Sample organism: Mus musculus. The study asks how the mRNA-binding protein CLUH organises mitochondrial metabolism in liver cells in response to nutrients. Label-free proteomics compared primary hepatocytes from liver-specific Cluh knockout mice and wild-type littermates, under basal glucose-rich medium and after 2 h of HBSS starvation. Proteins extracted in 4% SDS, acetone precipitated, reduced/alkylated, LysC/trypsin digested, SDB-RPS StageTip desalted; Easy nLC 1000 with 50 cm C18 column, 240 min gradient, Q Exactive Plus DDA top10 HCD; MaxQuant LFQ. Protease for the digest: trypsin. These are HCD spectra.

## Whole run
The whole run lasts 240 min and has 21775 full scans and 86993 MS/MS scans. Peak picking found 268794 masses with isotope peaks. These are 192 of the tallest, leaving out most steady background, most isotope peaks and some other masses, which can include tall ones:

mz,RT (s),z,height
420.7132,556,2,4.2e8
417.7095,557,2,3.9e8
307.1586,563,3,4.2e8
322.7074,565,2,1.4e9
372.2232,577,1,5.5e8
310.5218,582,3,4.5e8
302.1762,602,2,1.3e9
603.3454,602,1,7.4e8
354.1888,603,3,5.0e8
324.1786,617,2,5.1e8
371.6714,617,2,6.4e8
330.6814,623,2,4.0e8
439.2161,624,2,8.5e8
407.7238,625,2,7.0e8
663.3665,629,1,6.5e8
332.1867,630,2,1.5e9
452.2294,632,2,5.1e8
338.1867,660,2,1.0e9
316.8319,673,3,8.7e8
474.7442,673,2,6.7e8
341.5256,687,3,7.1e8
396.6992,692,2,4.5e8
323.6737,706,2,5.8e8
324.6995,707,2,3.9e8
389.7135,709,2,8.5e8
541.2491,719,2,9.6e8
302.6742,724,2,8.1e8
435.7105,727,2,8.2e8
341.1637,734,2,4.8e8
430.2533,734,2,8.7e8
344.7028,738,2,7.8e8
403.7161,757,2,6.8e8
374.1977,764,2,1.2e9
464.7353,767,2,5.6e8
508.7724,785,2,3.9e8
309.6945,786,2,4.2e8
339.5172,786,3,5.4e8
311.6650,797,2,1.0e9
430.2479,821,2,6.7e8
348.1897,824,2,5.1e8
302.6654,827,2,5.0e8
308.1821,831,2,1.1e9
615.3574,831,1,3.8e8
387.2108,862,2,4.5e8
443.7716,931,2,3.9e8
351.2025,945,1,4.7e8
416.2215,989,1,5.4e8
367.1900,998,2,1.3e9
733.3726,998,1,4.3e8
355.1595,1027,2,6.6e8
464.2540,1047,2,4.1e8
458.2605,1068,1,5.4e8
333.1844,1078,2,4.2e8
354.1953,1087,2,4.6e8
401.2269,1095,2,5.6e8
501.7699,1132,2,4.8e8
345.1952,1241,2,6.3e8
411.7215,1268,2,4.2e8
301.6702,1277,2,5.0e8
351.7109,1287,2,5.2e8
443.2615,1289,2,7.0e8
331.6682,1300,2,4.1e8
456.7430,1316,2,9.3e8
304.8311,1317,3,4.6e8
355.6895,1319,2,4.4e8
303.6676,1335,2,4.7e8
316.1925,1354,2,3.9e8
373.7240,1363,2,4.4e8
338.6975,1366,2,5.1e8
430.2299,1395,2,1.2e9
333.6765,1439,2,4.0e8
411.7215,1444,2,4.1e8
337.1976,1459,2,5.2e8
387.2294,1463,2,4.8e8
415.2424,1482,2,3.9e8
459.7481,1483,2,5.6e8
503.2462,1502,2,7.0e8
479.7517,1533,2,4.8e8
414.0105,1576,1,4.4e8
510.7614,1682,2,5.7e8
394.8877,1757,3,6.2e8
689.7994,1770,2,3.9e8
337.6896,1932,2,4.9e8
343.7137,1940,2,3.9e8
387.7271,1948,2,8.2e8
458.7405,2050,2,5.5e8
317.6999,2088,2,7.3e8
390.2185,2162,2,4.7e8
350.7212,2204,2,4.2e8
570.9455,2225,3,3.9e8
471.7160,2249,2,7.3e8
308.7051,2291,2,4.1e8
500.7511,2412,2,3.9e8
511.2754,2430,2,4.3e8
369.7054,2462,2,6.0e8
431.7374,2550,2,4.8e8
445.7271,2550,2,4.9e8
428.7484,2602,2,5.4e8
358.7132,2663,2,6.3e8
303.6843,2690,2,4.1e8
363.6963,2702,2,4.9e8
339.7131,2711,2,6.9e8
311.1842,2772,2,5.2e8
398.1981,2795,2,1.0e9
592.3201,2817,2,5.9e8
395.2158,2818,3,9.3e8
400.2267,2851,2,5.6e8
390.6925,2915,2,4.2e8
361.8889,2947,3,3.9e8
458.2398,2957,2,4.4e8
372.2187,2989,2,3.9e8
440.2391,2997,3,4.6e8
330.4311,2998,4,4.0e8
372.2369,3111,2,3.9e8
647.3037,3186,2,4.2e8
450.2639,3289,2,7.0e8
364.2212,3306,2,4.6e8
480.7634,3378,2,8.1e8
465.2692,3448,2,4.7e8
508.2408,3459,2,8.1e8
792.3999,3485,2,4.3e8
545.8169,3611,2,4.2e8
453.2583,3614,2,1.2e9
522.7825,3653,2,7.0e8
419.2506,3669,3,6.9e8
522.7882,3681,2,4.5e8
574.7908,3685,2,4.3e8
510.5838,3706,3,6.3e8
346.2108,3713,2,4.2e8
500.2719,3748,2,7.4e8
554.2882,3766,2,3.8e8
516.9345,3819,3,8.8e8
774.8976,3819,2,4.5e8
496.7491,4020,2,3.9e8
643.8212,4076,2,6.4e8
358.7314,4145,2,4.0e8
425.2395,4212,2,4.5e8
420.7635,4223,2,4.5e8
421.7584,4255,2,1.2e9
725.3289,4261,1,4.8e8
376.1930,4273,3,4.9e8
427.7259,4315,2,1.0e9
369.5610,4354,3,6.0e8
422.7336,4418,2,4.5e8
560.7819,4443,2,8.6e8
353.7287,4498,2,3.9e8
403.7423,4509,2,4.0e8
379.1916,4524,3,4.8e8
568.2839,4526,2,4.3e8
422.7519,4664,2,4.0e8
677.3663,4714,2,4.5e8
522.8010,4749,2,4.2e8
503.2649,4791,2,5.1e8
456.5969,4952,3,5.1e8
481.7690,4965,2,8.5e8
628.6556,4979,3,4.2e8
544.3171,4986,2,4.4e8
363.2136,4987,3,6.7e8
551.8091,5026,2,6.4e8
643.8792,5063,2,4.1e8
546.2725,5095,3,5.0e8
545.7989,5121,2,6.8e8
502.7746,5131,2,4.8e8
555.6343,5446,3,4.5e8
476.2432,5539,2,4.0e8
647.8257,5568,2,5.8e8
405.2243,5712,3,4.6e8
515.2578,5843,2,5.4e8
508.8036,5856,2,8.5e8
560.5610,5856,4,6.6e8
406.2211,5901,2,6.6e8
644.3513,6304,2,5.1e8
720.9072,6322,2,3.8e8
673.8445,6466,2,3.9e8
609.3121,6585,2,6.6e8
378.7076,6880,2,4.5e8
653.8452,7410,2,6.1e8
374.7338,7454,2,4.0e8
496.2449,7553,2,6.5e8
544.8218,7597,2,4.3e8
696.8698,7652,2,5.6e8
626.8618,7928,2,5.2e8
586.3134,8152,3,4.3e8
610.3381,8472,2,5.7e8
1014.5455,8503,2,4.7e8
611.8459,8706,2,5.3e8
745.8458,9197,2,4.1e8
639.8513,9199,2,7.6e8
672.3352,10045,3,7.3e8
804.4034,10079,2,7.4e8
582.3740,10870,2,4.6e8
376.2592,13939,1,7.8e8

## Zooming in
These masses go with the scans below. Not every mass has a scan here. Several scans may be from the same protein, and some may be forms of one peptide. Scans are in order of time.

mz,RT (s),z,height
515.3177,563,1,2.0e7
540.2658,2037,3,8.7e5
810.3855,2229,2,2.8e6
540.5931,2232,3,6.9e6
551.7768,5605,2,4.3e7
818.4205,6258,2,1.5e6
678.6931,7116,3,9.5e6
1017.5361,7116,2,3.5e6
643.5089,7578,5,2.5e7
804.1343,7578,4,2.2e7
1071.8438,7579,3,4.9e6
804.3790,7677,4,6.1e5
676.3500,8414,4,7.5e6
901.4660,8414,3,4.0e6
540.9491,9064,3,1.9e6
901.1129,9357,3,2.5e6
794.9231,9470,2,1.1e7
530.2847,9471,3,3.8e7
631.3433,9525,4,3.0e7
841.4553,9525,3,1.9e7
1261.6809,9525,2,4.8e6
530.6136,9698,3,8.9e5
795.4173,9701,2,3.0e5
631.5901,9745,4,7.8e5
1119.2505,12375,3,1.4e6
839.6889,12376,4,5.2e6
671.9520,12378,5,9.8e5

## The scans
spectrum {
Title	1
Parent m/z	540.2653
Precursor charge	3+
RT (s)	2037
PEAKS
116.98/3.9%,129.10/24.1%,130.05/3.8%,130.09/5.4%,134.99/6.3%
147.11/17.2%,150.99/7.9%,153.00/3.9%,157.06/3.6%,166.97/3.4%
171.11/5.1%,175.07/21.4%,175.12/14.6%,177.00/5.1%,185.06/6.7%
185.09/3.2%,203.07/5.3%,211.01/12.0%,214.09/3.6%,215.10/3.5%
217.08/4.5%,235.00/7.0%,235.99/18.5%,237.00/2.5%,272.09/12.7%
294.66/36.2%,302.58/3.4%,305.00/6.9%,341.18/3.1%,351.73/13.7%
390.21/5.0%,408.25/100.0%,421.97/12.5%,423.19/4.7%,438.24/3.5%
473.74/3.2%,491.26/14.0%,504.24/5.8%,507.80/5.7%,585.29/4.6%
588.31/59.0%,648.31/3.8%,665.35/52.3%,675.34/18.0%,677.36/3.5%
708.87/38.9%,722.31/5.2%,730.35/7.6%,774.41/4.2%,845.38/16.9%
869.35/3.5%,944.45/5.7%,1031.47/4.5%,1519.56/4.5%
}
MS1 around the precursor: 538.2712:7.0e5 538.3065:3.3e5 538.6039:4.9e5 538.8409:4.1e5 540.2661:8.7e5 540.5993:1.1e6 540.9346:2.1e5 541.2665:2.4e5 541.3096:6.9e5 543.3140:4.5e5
Assignment: DSSGQRVDVSPTSQR
Confidence: firm, 99%
Source protein: Aconitate hydratase, mitochondrial (Aco2, Q99KI0)
Fragment matches: 175.12 = y1+; 390.21 = y3+; 491.26 = y4+; 588.31 = y5+; 294.66 = y5++; 675.34 = y6+; 774.41 = y7+; 665.35 = y12++; 708.87 = y13++; 203.07 = b2+; 730.35 = b7+; 845.38 = b8+; 423.19 = b8++; 944.45 = b9+; 1031.47 = b10+; 185.06 = b2-H2O+; 272.09 = b3-H2O+; 175.07 = a2+; 185.09 = int SP; 215.10 = int VD

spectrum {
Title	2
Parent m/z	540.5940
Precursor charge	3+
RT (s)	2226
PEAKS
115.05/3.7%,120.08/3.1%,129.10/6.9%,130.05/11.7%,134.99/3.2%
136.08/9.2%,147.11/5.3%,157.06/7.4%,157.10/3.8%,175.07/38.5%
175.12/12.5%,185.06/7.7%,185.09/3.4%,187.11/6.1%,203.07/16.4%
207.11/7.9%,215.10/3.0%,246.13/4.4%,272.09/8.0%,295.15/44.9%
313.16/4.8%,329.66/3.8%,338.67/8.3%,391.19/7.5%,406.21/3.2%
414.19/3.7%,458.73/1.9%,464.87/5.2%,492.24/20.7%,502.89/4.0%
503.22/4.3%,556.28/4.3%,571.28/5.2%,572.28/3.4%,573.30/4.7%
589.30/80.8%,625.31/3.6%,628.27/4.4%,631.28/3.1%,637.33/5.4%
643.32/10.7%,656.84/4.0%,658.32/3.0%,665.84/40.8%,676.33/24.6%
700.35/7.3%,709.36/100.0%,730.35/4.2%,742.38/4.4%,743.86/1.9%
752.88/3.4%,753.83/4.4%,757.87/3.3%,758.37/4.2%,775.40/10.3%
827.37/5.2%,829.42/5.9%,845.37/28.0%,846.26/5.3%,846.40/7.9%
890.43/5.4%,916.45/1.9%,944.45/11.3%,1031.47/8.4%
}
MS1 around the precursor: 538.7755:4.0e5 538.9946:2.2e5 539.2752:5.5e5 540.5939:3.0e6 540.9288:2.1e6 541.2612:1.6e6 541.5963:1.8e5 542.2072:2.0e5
Relative to scan 1, the neutral mass is about 0.99 Da heavier. Recurring here: that scan's b2+, b7+, b8+, b9+, b10+ and y1+. Shifted by that mass, divided by the ion's charge: that scan's y3+ to 391.19, y4+ to 492.24, y5+ to 589.30, y5++ to 295.15, y6+ to 676.33.
Assignment: DSSGQRVDVSPTSQ[+0.9840]R
Confidence: firm, 98%
Source protein: Aconitate hydratase, mitochondrial (Aco2, Q99KI0)
Fragment matches: 175.12 = y1+; 391.19 = y3+; 492.24 = y4+; 589.30 = y5+; 295.15 = y5++; 676.33 = y6+; 338.67 = y6++; 775.40 = y7+; 890.43 = y8+; 573.30 = y10++; 637.33 = y11++; 665.84 = y12++; 709.36 = y13++; 752.88 = y14++; 203.07 = b2+; 631.28 = b6+; 730.35 = b7+; 845.37 = b8+; 944.45 = b9+; 1031.47 = b10+; 571.28 = y5-H2O+; 658.32 = y6-H2O+; 329.66 = y6-H2O++; 758.37 = y7-NH3+; 656.84 = y12-H2O++; 700.35 = y13-H2O++; 743.86 = y14-H2O++; 185.06 = b2-H2O+; 272.09 = b3-H2O+; 827.37 = b8-H2O+; 414.19 = b8-H2O++; 175.07 = a2+; 916.45 = a9+; 157.10 = int SP-CO; 185.09 = int SP; 187.11 = int VS; 215.10 = int VD

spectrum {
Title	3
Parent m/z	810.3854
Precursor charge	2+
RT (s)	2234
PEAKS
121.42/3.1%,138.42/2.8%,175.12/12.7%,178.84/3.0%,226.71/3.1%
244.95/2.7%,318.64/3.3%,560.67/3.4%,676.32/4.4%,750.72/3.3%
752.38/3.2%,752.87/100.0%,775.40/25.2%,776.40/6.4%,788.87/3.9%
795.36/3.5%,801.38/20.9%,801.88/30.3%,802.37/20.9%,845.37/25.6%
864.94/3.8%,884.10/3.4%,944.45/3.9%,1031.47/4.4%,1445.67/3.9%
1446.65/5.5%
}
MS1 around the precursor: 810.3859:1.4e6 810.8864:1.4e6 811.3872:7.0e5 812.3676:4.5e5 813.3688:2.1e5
Same neutral mass as scan 2, at another charge and at about the same time. The peaks in common include scan 2's b8+, b9+, b10+, y1+, y6+, y7+ and y14++.
Assignment: DSSGQRVDVSPTSQ[+0.9840]R
Confidence: good, 85%
Runners-up: something unlisted [speculative, 15%]
Source protein: Aconitate hydratase, mitochondrial (Aco2, Q99KI0)
Fragment matches: 175.12 = y1+; 676.32 = y6+; 775.40 = y7+; 752.87 = y14++; 845.37 = b8+; 944.45 = b9+; 1031.47 = b10+; 1445.67 = b14+; 801.38 = parent-H2O++; 801.88 = parent-NH3++

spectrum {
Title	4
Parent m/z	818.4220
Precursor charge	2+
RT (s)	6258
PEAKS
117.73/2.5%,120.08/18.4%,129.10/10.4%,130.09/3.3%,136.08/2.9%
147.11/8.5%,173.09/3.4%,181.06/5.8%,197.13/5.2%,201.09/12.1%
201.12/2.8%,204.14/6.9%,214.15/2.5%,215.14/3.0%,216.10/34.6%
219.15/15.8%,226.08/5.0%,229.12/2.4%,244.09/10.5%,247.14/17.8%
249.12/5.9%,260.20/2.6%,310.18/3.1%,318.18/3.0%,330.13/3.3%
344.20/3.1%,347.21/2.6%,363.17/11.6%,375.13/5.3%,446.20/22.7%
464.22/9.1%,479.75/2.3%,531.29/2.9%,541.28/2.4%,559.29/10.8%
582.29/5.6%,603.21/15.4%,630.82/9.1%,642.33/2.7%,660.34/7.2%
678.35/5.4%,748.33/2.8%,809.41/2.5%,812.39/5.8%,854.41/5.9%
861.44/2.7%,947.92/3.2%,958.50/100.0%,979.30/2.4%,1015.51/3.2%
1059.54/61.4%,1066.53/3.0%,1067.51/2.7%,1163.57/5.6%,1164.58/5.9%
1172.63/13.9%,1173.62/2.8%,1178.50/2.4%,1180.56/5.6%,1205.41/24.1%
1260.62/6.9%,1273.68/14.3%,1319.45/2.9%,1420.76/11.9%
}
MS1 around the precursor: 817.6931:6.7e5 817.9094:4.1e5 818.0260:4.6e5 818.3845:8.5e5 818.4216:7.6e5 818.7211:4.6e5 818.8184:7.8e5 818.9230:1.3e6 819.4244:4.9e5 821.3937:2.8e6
Assignment: SQFTITPGSEQIRAT
Confidence: firm, 99%
Source protein: Aconitate hydratase, mitochondrial (Aco2, Q99KI0)
Fragment matches: 347.21 = y3+; 861.44 = y8+; 958.50 = y9+; 479.75 = y9++; 1059.54 = y10+; 1172.63 = y11+; 1273.68 = y12+; 216.10 = b2+; 363.17 = b3+; 464.22 = b4+; 678.35 = b6+; 173.09 = y2-H2O+; 446.20 = b4-H2O+; 559.29 = b5-H2O+; 660.34 = b6-H2O+; 809.41 = parent-H2O++; 197.13 = int TI-H2O; 215.14 = int TI; 249.12 = int FT; 120.08 = imm F

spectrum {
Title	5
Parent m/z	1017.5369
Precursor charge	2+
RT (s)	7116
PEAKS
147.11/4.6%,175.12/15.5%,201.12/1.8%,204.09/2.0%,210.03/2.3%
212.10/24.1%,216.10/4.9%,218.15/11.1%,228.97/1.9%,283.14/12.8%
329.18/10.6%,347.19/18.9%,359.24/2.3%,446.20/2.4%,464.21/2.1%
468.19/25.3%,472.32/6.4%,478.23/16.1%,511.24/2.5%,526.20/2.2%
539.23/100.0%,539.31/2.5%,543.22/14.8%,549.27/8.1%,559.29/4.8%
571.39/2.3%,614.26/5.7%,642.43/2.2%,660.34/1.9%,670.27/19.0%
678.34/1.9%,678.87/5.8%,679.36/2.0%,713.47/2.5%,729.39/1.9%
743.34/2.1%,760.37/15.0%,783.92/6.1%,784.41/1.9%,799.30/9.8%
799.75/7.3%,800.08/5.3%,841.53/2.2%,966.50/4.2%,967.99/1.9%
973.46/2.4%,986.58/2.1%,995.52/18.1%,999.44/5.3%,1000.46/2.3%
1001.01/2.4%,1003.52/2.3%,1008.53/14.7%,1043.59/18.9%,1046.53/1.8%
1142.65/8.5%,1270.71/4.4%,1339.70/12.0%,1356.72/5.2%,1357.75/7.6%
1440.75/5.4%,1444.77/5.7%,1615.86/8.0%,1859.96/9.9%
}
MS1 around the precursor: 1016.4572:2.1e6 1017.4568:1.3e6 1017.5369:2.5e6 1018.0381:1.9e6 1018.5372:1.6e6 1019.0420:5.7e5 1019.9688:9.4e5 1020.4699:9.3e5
Relative to scan 4, this peptide measures about 398.23 Da heavier. Shared peaks include that scan's b2+, b4+ and b6+. Shifted by that mass, divided by the ion's charge: scan 4's y9+ to 1356.72 (y12+ here), y9++ to 678.87 (y12++ here).
Assignment: SQFTITPGSEQIRATIER
Confidence: good, 90%
Source protein: Aconitate hydratase, mitochondrial (Aco2, Q99KI0)
Fragment matches: 175.12 = y1+; 986.58 = y8+; 1356.72 = y12+; 678.87 = y12++; 729.39 = y13++; 216.10 = b2+; 464.21 = b4+; 678.34 = b6+; 1859.96 = b17+; 1339.70 = y12-NH3+; 1440.75 = y13-NH3+; 446.20 = b4-H2O+; 559.29 = b5-H2O+; 660.34 = b6-H2O+; 1008.53 = parent-H2O++

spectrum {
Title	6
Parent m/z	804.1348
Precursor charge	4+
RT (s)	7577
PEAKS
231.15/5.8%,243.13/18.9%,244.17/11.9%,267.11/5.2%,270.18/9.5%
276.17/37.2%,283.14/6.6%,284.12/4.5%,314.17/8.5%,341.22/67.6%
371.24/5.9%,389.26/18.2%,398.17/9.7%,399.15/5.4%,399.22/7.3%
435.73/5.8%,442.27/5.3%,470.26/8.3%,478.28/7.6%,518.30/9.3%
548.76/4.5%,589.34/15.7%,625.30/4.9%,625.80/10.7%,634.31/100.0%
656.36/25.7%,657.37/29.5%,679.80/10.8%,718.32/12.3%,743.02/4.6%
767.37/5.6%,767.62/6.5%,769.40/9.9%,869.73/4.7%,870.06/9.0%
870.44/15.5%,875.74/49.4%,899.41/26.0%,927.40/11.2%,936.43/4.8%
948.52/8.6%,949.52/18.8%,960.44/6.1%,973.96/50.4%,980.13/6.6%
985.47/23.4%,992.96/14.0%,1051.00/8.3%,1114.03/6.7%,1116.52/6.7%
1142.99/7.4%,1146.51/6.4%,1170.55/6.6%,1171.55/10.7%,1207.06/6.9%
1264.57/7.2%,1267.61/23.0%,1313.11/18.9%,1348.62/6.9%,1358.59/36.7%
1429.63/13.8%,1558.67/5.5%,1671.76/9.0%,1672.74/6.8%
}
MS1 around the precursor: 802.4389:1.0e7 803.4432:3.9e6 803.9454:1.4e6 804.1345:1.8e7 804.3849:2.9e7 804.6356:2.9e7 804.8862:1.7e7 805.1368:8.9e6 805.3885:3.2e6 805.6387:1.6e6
Assignment: FKLEAPDADELPRSDFDPGQDTYQHPPK
Confidence: firm, 99%
Source protein: Aconitate hydratase, mitochondrial (Aco2, Q99KI0)
Fragment matches: 244.17 = y2+; 341.22 = y3+; 478.28 = y4+; 769.40 = y6+; 870.44 = y7+; 435.73 = y7++; 985.47 = y8+; 1170.55 = y10+; 1267.61 = y11+; 634.31 = y11++; 992.96 = y17++; 1114.03 = y19++; 743.02 = y19+++; 1171.55 = y20++; 1207.06 = y21++; 1264.57 = y22++; 1313.11 = y23++; 875.74 = y23+++; 1348.62 = y24++; 899.41 = y24+++; 980.13 = y26+++; 767.37 = y27++++; 276.17 = b2+; 389.26 = b3+; 518.30 = b4+; 589.34 = b5+; 1116.52 = b10+; 973.96 = b17++; 1051.00 = b19++; 870.06 = b23+++; 548.76 = y9-NH3++; 625.30 = y11-H2O++; 625.80 = y11-NH3++; 371.24 = b3-H2O+; 243.13 = int LE; 283.14 = int PGQ; 284.12 = int APD; 314.17 = int LEA; 398.17 = int DPGQ; 399.15 = int PDAD; 442.27 = int KLEA; 718.32 = int PRSDFD; 767.62 = y27++++ isotope

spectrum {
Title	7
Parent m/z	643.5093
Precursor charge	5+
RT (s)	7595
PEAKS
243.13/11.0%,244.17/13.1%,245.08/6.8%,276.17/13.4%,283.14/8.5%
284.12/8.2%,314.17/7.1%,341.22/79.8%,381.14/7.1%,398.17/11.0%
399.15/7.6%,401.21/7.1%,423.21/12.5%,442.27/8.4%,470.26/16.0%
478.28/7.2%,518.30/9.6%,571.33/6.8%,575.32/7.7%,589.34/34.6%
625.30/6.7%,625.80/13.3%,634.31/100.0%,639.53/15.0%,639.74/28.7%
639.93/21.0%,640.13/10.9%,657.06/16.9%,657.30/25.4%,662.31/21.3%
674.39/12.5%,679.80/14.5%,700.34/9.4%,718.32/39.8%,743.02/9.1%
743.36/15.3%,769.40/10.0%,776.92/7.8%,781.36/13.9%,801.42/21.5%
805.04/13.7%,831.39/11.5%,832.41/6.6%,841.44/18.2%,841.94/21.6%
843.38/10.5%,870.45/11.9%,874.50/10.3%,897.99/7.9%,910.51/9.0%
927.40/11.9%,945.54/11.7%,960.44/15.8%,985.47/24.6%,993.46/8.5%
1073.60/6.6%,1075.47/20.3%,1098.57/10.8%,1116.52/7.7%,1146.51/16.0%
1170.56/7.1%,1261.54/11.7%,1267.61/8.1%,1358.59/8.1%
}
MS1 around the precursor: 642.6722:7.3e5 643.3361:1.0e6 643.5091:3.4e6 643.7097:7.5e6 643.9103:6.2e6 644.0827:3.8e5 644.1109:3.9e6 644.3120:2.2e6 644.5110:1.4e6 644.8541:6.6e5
Same neutral mass as scan 6, at another charge and at about the same time. Recurring here: that scan's y4+, y6+, y7+, y8+, y10+, y11+, y11++ and y19+++.
Assignment: FKLEAPDADELPRSDFDPGQDTYQHPPK
Confidence: firm, 99%
Source protein: Aconitate hydratase, mitochondrial (Aco2, Q99KI0)
Fragment matches: 244.17 = y2+; 341.22 = y3+; 478.28 = y4+; 769.40 = y6+; 870.45 = y7+; 985.47 = y8+; 1170.56 = y10+; 1267.61 = y11+; 634.31 = y11++; 423.21 = y11+++; 662.31 = y17+++; 743.02 = y19+++; 781.36 = y20+++; 805.04 = y21+++; 843.38 = y22+++; 276.17 = b2+; 518.30 = b4+; 589.34 = b5+; 801.42 = b7+; 401.21 = b7++; 1116.52 = b10+; 625.30 = y11-H2O++; 625.80 = y11-NH3++; 571.33 = b5-H2O+; 243.13 = int LE; 245.08 = int DE; 283.14 = int PGQ; 284.12 = int APD; 314.17 = int LEA; 398.17 = int DPGQ; 399.15 = int PDAD; 718.32 = int PRSDFD; 743.36 = y19+++ isotope

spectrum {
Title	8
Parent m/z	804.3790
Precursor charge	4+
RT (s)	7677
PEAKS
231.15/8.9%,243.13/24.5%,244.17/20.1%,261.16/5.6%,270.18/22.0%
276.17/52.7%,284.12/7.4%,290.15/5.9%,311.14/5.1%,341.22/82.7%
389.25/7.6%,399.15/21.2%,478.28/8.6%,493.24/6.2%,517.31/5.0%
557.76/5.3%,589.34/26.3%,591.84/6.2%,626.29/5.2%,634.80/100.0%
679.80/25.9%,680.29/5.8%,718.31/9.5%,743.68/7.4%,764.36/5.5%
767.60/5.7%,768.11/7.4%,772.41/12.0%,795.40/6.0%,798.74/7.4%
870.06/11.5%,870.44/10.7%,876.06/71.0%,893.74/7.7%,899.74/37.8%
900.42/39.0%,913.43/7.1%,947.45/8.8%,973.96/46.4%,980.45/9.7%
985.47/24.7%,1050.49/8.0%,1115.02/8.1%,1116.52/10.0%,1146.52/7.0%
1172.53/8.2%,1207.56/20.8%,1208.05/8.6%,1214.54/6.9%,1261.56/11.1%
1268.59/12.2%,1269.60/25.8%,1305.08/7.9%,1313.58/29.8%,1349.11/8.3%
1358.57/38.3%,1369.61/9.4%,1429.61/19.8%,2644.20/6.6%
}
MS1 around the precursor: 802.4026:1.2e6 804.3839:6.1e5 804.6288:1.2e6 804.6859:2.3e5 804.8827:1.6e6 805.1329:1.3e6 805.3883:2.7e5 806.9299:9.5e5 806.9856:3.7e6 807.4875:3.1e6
Against scan 7, this peptide measures about 0.98 Da heavier. Recurring here: scan 7's b2+, b5+, b10+, y2+, y3+, y4+, y7+ and y8+. Moved by the same mass, divided by the ion's charge: scan 7's y11+ to 1268.59, y11++ to 634.80.
Assignment: FKLEAPDADELPRSDFDPGQ[+0.9840]DTYQHPPK
Confidence: good, 95%
Source protein: Aconitate hydratase, mitochondrial (Aco2, Q99KI0)
Fragment matches: 244.17 = y2+; 341.22 = y3+; 478.28 = y4+; 870.44 = y7+; 985.47 = y8+; 493.24 = y8++; 557.76 = y9++; 1268.59 = y11+; 634.80 = y11++; 1207.56 = y21++; 1313.58 = y23++; 876.06 = y23+++; 1349.11 = y24++; 899.74 = y24+++; 980.45 = y26+++; 276.17 = b2+; 389.25 = b3+; 589.34 = b5+; 1116.52 = b10+; 973.96 = b17++; 1305.08 = b23++; 626.29 = y11-NH3++; 1214.54 = b22-H2O++; 243.13 = int LE; 284.12 = int APD; 399.15 = int PDAD; 718.31 = int PRSDFD

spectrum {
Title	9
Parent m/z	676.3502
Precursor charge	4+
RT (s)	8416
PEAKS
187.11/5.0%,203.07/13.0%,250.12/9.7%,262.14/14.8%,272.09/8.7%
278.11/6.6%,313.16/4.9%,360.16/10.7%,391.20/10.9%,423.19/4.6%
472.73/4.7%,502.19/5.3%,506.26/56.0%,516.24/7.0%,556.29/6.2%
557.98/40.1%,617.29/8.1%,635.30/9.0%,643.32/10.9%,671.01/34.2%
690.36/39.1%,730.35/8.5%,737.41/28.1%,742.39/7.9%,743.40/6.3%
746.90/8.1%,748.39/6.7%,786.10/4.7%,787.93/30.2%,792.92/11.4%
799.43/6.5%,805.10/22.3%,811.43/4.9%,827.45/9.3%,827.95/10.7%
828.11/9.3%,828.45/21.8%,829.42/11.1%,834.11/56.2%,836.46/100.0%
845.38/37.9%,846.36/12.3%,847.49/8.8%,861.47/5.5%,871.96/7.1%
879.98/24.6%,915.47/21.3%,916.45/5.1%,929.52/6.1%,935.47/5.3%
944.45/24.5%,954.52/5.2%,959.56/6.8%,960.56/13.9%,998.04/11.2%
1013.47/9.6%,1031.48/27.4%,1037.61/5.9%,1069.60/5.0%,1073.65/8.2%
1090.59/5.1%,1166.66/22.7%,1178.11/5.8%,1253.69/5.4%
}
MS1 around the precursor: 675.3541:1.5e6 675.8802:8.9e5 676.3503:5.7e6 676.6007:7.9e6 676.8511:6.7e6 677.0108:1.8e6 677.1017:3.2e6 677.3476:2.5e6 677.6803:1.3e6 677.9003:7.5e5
Compared with scan 1, this peptide measures about 1083.60 Da heavier. Recurring here: scan 1's b2+, b7+, b8+, b8++, b9+ and b10+. Moved by the same mass, divided by the ion's charge: that scan's y5++ to 836.46 (y14++ here).
Assignment: DSSGQRVDVSPTSQRLQLLEPFDK
Confidence: firm, 99%
Source protein: Aconitate hydratase, mitochondrial (Aco2, Q99KI0)
Fragment matches: 262.14 = y2+; 506.26 = y4+; 635.30 = y5+; 748.39 = y6+; 861.47 = y7+; 737.41 = y12++; 787.93 = y13++; 836.46 = y14++; 557.98 = y14+++; 879.98 = y15++; 929.52 = y16++; 743.40 = y19+++; 786.10 = y20+++; 805.10 = y21+++; 834.11 = y22+++; 203.07 = b2+; 730.35 = b7+; 845.38 = b8+; 423.19 = b8++; 944.45 = b9+; 472.73 = b9++; 1031.48 = b10+; 516.24 = b10++; 391.20 = y3-H2O+; 617.29 = y5-H2O+; 827.45 = y14-H2O++; 827.95 = y14-NH3++; 272.09 = b3-H2O+; 1013.47 = b10-H2O+; 916.45 = a9+; 187.11 = int VS; 360.16 = int PFD

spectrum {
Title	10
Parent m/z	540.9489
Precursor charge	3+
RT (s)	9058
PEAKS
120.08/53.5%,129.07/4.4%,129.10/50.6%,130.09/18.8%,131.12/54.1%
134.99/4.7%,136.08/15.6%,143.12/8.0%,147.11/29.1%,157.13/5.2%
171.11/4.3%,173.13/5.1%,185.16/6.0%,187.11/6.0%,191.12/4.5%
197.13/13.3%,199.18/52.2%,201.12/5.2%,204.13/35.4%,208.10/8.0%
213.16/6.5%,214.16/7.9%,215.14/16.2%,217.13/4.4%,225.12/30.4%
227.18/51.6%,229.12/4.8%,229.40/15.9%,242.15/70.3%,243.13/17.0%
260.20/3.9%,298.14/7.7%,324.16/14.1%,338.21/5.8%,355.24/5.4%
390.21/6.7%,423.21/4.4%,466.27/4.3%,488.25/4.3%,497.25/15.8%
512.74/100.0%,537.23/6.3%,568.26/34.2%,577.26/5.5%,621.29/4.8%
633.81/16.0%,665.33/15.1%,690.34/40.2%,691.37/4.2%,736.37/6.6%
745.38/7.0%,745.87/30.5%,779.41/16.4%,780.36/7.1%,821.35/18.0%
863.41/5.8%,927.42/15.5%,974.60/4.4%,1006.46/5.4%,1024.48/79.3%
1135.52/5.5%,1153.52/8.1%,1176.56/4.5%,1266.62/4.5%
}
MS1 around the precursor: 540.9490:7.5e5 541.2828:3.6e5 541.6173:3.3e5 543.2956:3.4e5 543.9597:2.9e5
Assignment: LQLLEPFDKW[+31.9898]DGK
Confidence: good, 90%
Source protein: Aconitate hydratase, mitochondrial (Aco2, Q99KI0)
Fragment matches: 147.11 = y1+; 204.13 = y2+; 537.23 = y4+; 665.33 = y5+; 927.42 = y7+; 1024.48 = y8+; 512.74 = y8++; 1153.52 = y9+; 577.26 = y9++; 633.81 = y10++; 690.34 = y11++; 242.15 = b2+; 355.24 = b3+; 129.10 = y1-H2O+; 130.09 = y1-NH3+; 187.11 = y2-NH3+; 1006.46 = y8-H2O+; 1135.52 = y9-H2O+; 568.26 = y9-H2O++; 745.38 = y12-H2O++; 745.87 = y12-NH3++; 225.12 = b2-NH3+; 338.21 = b3-NH3+; 214.16 = a2+; 199.18 = int LL-CO; 215.14 = int LE-CO; 227.18 = int LL; 243.13 = int LE; 488.25 = int PFDK; 821.35 = int PFDKW[+31.9898]D; 120.08 = imm F

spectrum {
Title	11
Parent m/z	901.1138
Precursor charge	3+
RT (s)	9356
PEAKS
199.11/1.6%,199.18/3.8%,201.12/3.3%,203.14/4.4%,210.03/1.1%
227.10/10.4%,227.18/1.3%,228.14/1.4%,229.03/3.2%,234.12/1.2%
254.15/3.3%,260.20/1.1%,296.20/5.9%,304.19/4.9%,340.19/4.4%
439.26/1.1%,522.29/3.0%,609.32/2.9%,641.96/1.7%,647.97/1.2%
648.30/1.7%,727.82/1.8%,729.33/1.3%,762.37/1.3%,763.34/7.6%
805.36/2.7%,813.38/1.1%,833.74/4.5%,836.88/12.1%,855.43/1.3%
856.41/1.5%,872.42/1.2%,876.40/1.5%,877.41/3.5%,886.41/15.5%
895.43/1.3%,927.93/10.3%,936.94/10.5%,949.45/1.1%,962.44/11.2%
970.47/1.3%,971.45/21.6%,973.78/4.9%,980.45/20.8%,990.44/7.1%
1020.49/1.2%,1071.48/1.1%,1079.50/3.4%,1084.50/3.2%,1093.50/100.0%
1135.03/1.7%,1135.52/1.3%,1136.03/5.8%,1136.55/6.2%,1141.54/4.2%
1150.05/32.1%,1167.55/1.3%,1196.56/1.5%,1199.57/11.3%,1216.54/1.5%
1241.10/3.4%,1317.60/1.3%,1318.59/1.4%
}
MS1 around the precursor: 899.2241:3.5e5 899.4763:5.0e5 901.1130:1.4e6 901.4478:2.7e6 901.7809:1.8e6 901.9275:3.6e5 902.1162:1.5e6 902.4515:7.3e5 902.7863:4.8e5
Assignment: NFTGRNDANPETHAFVTSPEIVTAL
Confidence: firm, 99%
Source protein: Aconitate hydratase, mitochondrial (Aco2, Q99KI0)
Fragment matches: 203.14 = y2+; 304.19 = y3+; 805.36 = b7+; 876.40 = b8+; 990.44 = b9+; 1216.54 = b11+; 1317.60 = b12+; 727.82 = b13++; 763.34 = b14++; 836.88 = b15++; 886.41 = b16++; 936.94 = b17++; 980.45 = b18++; 1093.50 = b20++; 1150.05 = b21++; 1199.57 = b22++; 877.41 = b16-H2O++; 927.93 = b17-H2O++; 971.45 = b18-H2O++; 1084.50 = b20-H2O++; 1141.54 = b21-NH3++; 1241.10 = b23-H2O++; 234.12 = a2+; 962.44 = a9+; 895.43 = parent-NH3+++; 199.11 = int PE-CO; 201.12 = int VT; 227.10 = int PE; 340.19 = int PEI; 439.26 = int PEIV

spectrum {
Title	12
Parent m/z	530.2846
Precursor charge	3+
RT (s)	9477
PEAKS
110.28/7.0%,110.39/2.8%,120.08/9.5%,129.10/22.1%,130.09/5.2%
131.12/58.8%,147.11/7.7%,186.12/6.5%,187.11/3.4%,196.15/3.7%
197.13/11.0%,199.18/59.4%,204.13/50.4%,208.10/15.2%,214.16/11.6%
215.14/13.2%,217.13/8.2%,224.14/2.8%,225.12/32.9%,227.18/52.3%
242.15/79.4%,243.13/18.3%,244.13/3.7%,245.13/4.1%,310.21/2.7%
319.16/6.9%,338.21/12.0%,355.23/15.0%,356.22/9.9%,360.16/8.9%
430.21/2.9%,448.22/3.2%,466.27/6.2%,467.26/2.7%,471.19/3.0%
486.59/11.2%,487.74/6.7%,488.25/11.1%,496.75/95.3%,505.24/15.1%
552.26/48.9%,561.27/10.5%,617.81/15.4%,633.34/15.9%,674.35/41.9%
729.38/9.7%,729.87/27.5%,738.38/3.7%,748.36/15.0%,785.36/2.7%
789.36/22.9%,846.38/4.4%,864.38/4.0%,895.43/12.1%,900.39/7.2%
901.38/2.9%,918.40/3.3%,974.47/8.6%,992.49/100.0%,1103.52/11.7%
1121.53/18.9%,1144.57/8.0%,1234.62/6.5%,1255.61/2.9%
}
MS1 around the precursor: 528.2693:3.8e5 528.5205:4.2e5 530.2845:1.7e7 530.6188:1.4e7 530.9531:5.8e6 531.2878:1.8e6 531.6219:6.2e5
Compared with scan 10, this peptide measures about 31.99 Da lighter. Shared peaks include that scan's b2+, b3+, y1+ and y2+. Moved by the same mass, divided by the ion's charge: that scan's y4+ to 505.24, y5+ to 633.34, y7+ to 895.43, y8+ to 992.49, y8++ to 496.75.
Assignment: LQLLEPFDKWDGK
Confidence: firm, 99%
Source protein: Aconitate hydratase, mitochondrial (Aco2, Q99KI0)
Fragment matches: 147.11 = y1+; 204.13 = y2+; 319.16 = y3+; 505.24 = y4+; 633.34 = y5+; 748.36 = y6+; 895.43 = y7+; 448.22 = y7++; 992.49 = y8+; 496.75 = y8++; 1121.53 = y9+; 561.27 = y9++; 1234.62 = y10+; 617.81 = y10++; 674.35 = y11++; 738.38 = y12++; 242.15 = b2+; 355.23 = b3+; 129.10 = y1-H2O+; 130.09 = y1-NH3+; 186.12 = y2-H2O+; 187.11 = y2-NH3+; 974.47 = y8-H2O+; 487.74 = y8-H2O++; 1103.52 = y9-H2O+; 552.26 = y9-H2O++; 729.38 = y12-H2O++; 729.87 = y12-NH3++; 224.14 = b2-H2O+; 225.12 = b2-NH3+; 338.21 = b3-NH3+; 214.16 = a2+; 199.18 = int LL-CO; 215.14 = int LE-CO; 217.13 = int PF-CO; 227.18 = int LL; 243.13 = int LE; 244.13 = int DK; 245.13 = int PF; 356.22 = int LLE; 360.16 = int PFD; 430.21 = int DKW; 488.25 = int PFDK; 789.36 = int PFDKWD; 120.08 = imm F

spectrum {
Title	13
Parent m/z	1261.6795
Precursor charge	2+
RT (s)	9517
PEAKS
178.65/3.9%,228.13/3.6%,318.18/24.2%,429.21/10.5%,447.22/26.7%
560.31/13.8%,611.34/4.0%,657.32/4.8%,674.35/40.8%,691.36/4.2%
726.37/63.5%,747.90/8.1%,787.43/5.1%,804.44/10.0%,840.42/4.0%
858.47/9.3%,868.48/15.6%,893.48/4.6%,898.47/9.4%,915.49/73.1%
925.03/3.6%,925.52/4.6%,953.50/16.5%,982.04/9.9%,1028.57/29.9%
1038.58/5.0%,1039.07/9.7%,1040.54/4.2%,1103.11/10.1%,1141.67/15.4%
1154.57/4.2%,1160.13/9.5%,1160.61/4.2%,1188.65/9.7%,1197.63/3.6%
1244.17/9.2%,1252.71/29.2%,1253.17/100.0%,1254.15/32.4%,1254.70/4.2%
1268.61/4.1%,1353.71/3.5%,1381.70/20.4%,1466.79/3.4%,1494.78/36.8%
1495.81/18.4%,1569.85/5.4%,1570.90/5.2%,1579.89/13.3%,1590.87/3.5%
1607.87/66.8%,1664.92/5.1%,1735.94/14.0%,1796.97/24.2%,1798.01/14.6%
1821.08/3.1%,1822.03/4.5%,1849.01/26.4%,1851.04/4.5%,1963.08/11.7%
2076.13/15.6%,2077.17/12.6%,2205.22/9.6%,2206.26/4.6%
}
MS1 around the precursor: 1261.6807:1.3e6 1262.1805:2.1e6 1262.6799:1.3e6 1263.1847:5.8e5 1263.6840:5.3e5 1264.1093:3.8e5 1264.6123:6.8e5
Assignment: FRGHLDNISNNLLIGAINIENGK
Confidence: firm, 99%
Source protein: Aconitate hydratase, mitochondrial (Aco2, Q99KI0)
Fragment matches: 318.18 = y3+; 447.22 = y4+; 560.31 = y5+; 674.35 = y6+; 787.43 = y7+; 858.47 = y8+; 915.49 = y9+; 1028.57 = y10+; 1141.67 = y11+; 1569.85 = y15+; 1796.97 = y17+; 611.34 = b5+; 726.37 = b6+; 840.42 = b7+; 953.50 = b8+; 1040.54 = b9+; 1154.57 = b10+; 1268.61 = b11+; 1381.70 = b12+; 691.36 = b12++; 1494.78 = b13+; 747.90 = b13++; 1607.87 = b14+; 804.44 = b14++; 1735.94 = b16+; 868.48 = b16++; 1849.01 = b17+; 1963.08 = b18+; 982.04 = b18++; 2076.13 = b19+; 1038.58 = b19++; 2205.22 = b20+; 1103.11 = b20++; 1160.13 = b21++; 1188.65 = b22++; 429.21 = y4-H2O+; 657.32 = y6-NH3+; 898.47 = y9-NH3+; 1664.92 = y16-H2O+; 1353.71 = a12+; 1466.79 = a13+; 1253.17 = parent-NH3++; 228.13 = int NI; 1039.07 = b19++ isotope

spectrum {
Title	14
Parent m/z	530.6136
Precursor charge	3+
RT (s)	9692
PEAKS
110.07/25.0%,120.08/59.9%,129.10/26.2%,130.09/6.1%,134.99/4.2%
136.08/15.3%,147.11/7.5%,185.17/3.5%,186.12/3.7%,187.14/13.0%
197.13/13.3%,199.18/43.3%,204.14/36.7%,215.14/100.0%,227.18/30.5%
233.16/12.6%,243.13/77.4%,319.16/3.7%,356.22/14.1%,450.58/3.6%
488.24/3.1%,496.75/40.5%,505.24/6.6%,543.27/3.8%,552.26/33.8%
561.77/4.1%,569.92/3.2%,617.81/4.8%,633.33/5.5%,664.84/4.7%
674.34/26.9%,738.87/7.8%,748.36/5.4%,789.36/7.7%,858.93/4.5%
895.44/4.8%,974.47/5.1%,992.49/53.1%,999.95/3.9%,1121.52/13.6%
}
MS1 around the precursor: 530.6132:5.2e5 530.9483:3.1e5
Against scan 12, this peptide measures about 0.99 Da heavier. Recurring here: that scan's y5+, y6+, y7+, y8+, y8++, y9+, y10++ and y11++. Moved by the same mass, divided by the ion's charge: scan 12's b2+ to 243.13, b3+ to 356.22, y12++ to 738.87.
Assignment: LQ[+0.9840]LLEPFDKWDGK
Confidence: firm, 99%
Source protein: Aconitate hydratase, mitochondrial (Aco2, Q99KI0)
Fragment matches: 147.11 = y1+; 204.14 = y2+; 319.16 = y3+; 505.24 = y4+; 633.33 = y5+; 748.36 = y6+; 895.44 = y7+; 992.49 = y8+; 496.75 = y8++; 1121.52 = y9+; 617.81 = y10++; 674.34 = y11++; 738.87 = y12++; 243.13 = b2+; 356.22 = b3+; 129.10 = y1-H2O+; 130.09 = y1-NH3+; 186.12 = y2-H2O+; 974.47 = y8-H2O+; 552.26 = y9-H2O++; 215.14 = a2+; 199.18 = int LL-CO; 227.18 = int LL; 789.36 = int PFDKWD; 120.08 = imm F

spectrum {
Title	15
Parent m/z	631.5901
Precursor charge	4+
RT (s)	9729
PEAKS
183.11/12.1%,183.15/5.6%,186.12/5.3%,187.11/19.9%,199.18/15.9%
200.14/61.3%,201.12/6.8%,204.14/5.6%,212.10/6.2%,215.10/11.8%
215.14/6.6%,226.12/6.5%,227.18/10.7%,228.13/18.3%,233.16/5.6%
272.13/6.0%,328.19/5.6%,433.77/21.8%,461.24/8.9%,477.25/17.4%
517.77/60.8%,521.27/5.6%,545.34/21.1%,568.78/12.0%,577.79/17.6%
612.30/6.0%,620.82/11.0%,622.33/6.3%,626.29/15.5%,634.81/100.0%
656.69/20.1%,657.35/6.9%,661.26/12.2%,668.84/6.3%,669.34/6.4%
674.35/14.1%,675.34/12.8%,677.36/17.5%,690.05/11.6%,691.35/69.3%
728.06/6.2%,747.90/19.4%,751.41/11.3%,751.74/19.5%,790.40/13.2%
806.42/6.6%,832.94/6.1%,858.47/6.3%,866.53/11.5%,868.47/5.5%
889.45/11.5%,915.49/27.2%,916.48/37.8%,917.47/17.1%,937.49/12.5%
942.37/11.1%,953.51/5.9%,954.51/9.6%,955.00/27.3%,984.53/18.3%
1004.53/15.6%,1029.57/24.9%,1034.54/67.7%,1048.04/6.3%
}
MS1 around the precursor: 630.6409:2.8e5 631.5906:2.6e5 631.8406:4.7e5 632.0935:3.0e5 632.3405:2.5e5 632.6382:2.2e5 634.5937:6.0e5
Against scan 13, this peptide measures about 0.99 Da heavier. The peaks in common include that scan's b8+, b12++, b13++ and b16++. Shifted by that mass: scan 13's y6+ to 675.34, y9+ to 916.48, y10+ to 1029.57.
Assignment: FRGHLDNISNNLLIGAINIEN[+0.9840]GK
Confidence: fair, 80%
Runners-up: FRGHLDNISNNLLIGAIN[+0.9840]IENGK [speculative, 10%]
The fragments leave the site open.
Source protein: Aconitate hydratase, mitochondrial (Aco2, Q99KI0)
Fragment matches (best match): 204.14 = y2+; 675.34 = y6+; 916.48 = y9+; 1029.57 = y10+; 953.51 = b8+; 477.25 = b8++; 577.79 = b10++; 634.81 = b11++; 691.35 = b12++; 461.24 = b12+++; 747.90 = b13++; 832.94 = b15++; 868.47 = b16++; 186.12 = y2-H2O+; 187.11 = y2-NH3+; 1004.53 = y19-H2O++; 568.78 = b10-H2O++; 626.29 = b11-NH3++

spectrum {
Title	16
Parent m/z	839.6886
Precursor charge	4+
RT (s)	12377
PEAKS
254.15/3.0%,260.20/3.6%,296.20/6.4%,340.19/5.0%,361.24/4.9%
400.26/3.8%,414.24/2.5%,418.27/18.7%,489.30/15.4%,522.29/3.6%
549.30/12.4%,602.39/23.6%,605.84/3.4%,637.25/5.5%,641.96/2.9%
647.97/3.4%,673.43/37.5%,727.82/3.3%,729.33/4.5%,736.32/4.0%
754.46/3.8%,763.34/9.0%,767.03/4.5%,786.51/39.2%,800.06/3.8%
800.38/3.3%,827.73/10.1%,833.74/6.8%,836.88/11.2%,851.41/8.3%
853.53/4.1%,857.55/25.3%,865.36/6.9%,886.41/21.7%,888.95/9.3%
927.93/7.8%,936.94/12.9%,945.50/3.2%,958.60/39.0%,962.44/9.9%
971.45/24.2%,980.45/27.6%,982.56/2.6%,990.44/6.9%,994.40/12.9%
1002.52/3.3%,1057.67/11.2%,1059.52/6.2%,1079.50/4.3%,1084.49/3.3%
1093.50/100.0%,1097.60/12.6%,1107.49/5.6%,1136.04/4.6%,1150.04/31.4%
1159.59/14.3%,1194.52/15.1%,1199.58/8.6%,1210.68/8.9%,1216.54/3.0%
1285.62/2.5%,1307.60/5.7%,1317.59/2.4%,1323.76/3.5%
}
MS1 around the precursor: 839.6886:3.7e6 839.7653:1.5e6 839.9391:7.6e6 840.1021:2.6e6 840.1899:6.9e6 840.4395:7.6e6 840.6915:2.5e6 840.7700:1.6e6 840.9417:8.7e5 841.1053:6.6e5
Relative to scan 11, this peptide measures about 654.41 Da heavier. Recurring here: that scan's b14++, b15++, b16++, b17++, b18++, b20++, b21++ and b22++. Shifted by that mass: that scan's y2+ to 857.55 (y9+ here), y3+ to 958.60 (y10+ here).
Assignment: NFTGRNDANPETHAFVTSPEIVTALAIAGTLK
Confidence: firm, 99%
Source protein: Aconitate hydratase, mitochondrial (Aco2, Q99KI0)
Fragment matches: 260.20 = y2+; 361.24 = y3+; 418.27 = y4+; 489.30 = y5+; 602.39 = y6+; 673.43 = y7+; 786.51 = y8+; 857.55 = y9+; 958.60 = y10+; 1057.67 = y11+; 990.44 = b9+; 1216.54 = b11+; 1317.59 = b12+; 727.82 = b13++; 763.34 = b14++; 836.88 = b15++; 886.41 = b16++; 936.94 = b17++; 980.45 = b18++; 1093.50 = b20++; 729.33 = b20+++; 1150.04 = b21++; 767.03 = b21+++; 1199.58 = b22++; 800.06 = b22+++; 833.74 = b23+++; 1285.62 = b24++; 400.26 = y4-H2O+; 927.93 = b17-H2O++; 971.45 = b18-H2O++; 1084.49 = b20-H2O++; 962.44 = a9+; 340.19 = int PEI

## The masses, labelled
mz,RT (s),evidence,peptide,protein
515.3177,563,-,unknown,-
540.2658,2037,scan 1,DSSGQRVDVSPTSQR,Aco2
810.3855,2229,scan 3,DSSGQRVDVSPTSQ[+0.9840]R,Aco2
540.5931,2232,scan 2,DSSGQRVDVSPTSQ[+0.9840]R,Aco2
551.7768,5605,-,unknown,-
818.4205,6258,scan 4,SQFTITPGSEQIRAT,Aco2
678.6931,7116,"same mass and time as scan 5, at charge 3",SQFTITPGSEQIRATIER,Aco2
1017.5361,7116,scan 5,SQFTITPGSEQIRATIER,Aco2
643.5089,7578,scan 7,FKLEAPDADELPRSDFDPGQDTYQHPPK,Aco2
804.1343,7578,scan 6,FKLEAPDADELPRSDFDPGQDTYQHPPK,Aco2
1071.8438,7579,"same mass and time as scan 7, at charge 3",FKLEAPDADELPRSDFDPGQDTYQHPPK,Aco2
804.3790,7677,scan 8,FKLEAPDADELPRSDFDPGQ[+0.9840]DTYQHPPK,Aco2
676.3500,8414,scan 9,DSSGQRVDVSPTSQRLQLLEPFDK,Aco2
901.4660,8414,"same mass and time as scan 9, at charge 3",DSSGQRVDVSPTSQRLQLLEPFDK,Aco2
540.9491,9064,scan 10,LQLLEPFDKW[+31.9898]DGK,Aco2
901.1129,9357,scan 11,NFTGRNDANPETHAFVTSPEIVTAL,Aco2
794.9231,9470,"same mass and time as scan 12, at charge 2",LQLLEPFDKWDGK,Aco2
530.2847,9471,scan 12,LQLLEPFDKWDGK,Aco2
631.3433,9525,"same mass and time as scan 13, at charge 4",FRGHLDNISNNLLIGAINIENGK,Aco2
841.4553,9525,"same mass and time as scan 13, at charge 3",FRGHLDNISNNLLIGAINIENGK,Aco2
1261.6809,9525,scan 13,FRGHLDNISNNLLIGAINIENGK,Aco2
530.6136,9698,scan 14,LQ[+0.9840]LLEPFDKWDGK,Aco2
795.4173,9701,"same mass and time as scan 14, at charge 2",LQ[+0.9840]LLEPFDKWDGK,Aco2
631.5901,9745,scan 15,FRGHLDNISNNLLIGAINIEN[+0.9840]GK (site uncertain),Aco2
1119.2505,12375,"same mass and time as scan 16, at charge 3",NFTGRNDANPETHAFVTSPEIVTALAIAGTLK,Aco2
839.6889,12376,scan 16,NFTGRNDANPETHAFVTSPEIVTALAIAGTLK,Aco2
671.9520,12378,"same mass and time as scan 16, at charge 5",NFTGRNDANPETHAFVTSPEIVTALAIAGTLK,Aco2

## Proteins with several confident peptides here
- Scans 1, 2, 3, 4, 5, 6, 7, 8, 9, 10, 11, 12, 13, 14, 15 and 16: 9 peptides of Aconitate hydratase, mitochondrial (Aco2, Q99KI0). These scans cover residues 412-429, 475-506, 522-577 and 606-628 of its 780 residues.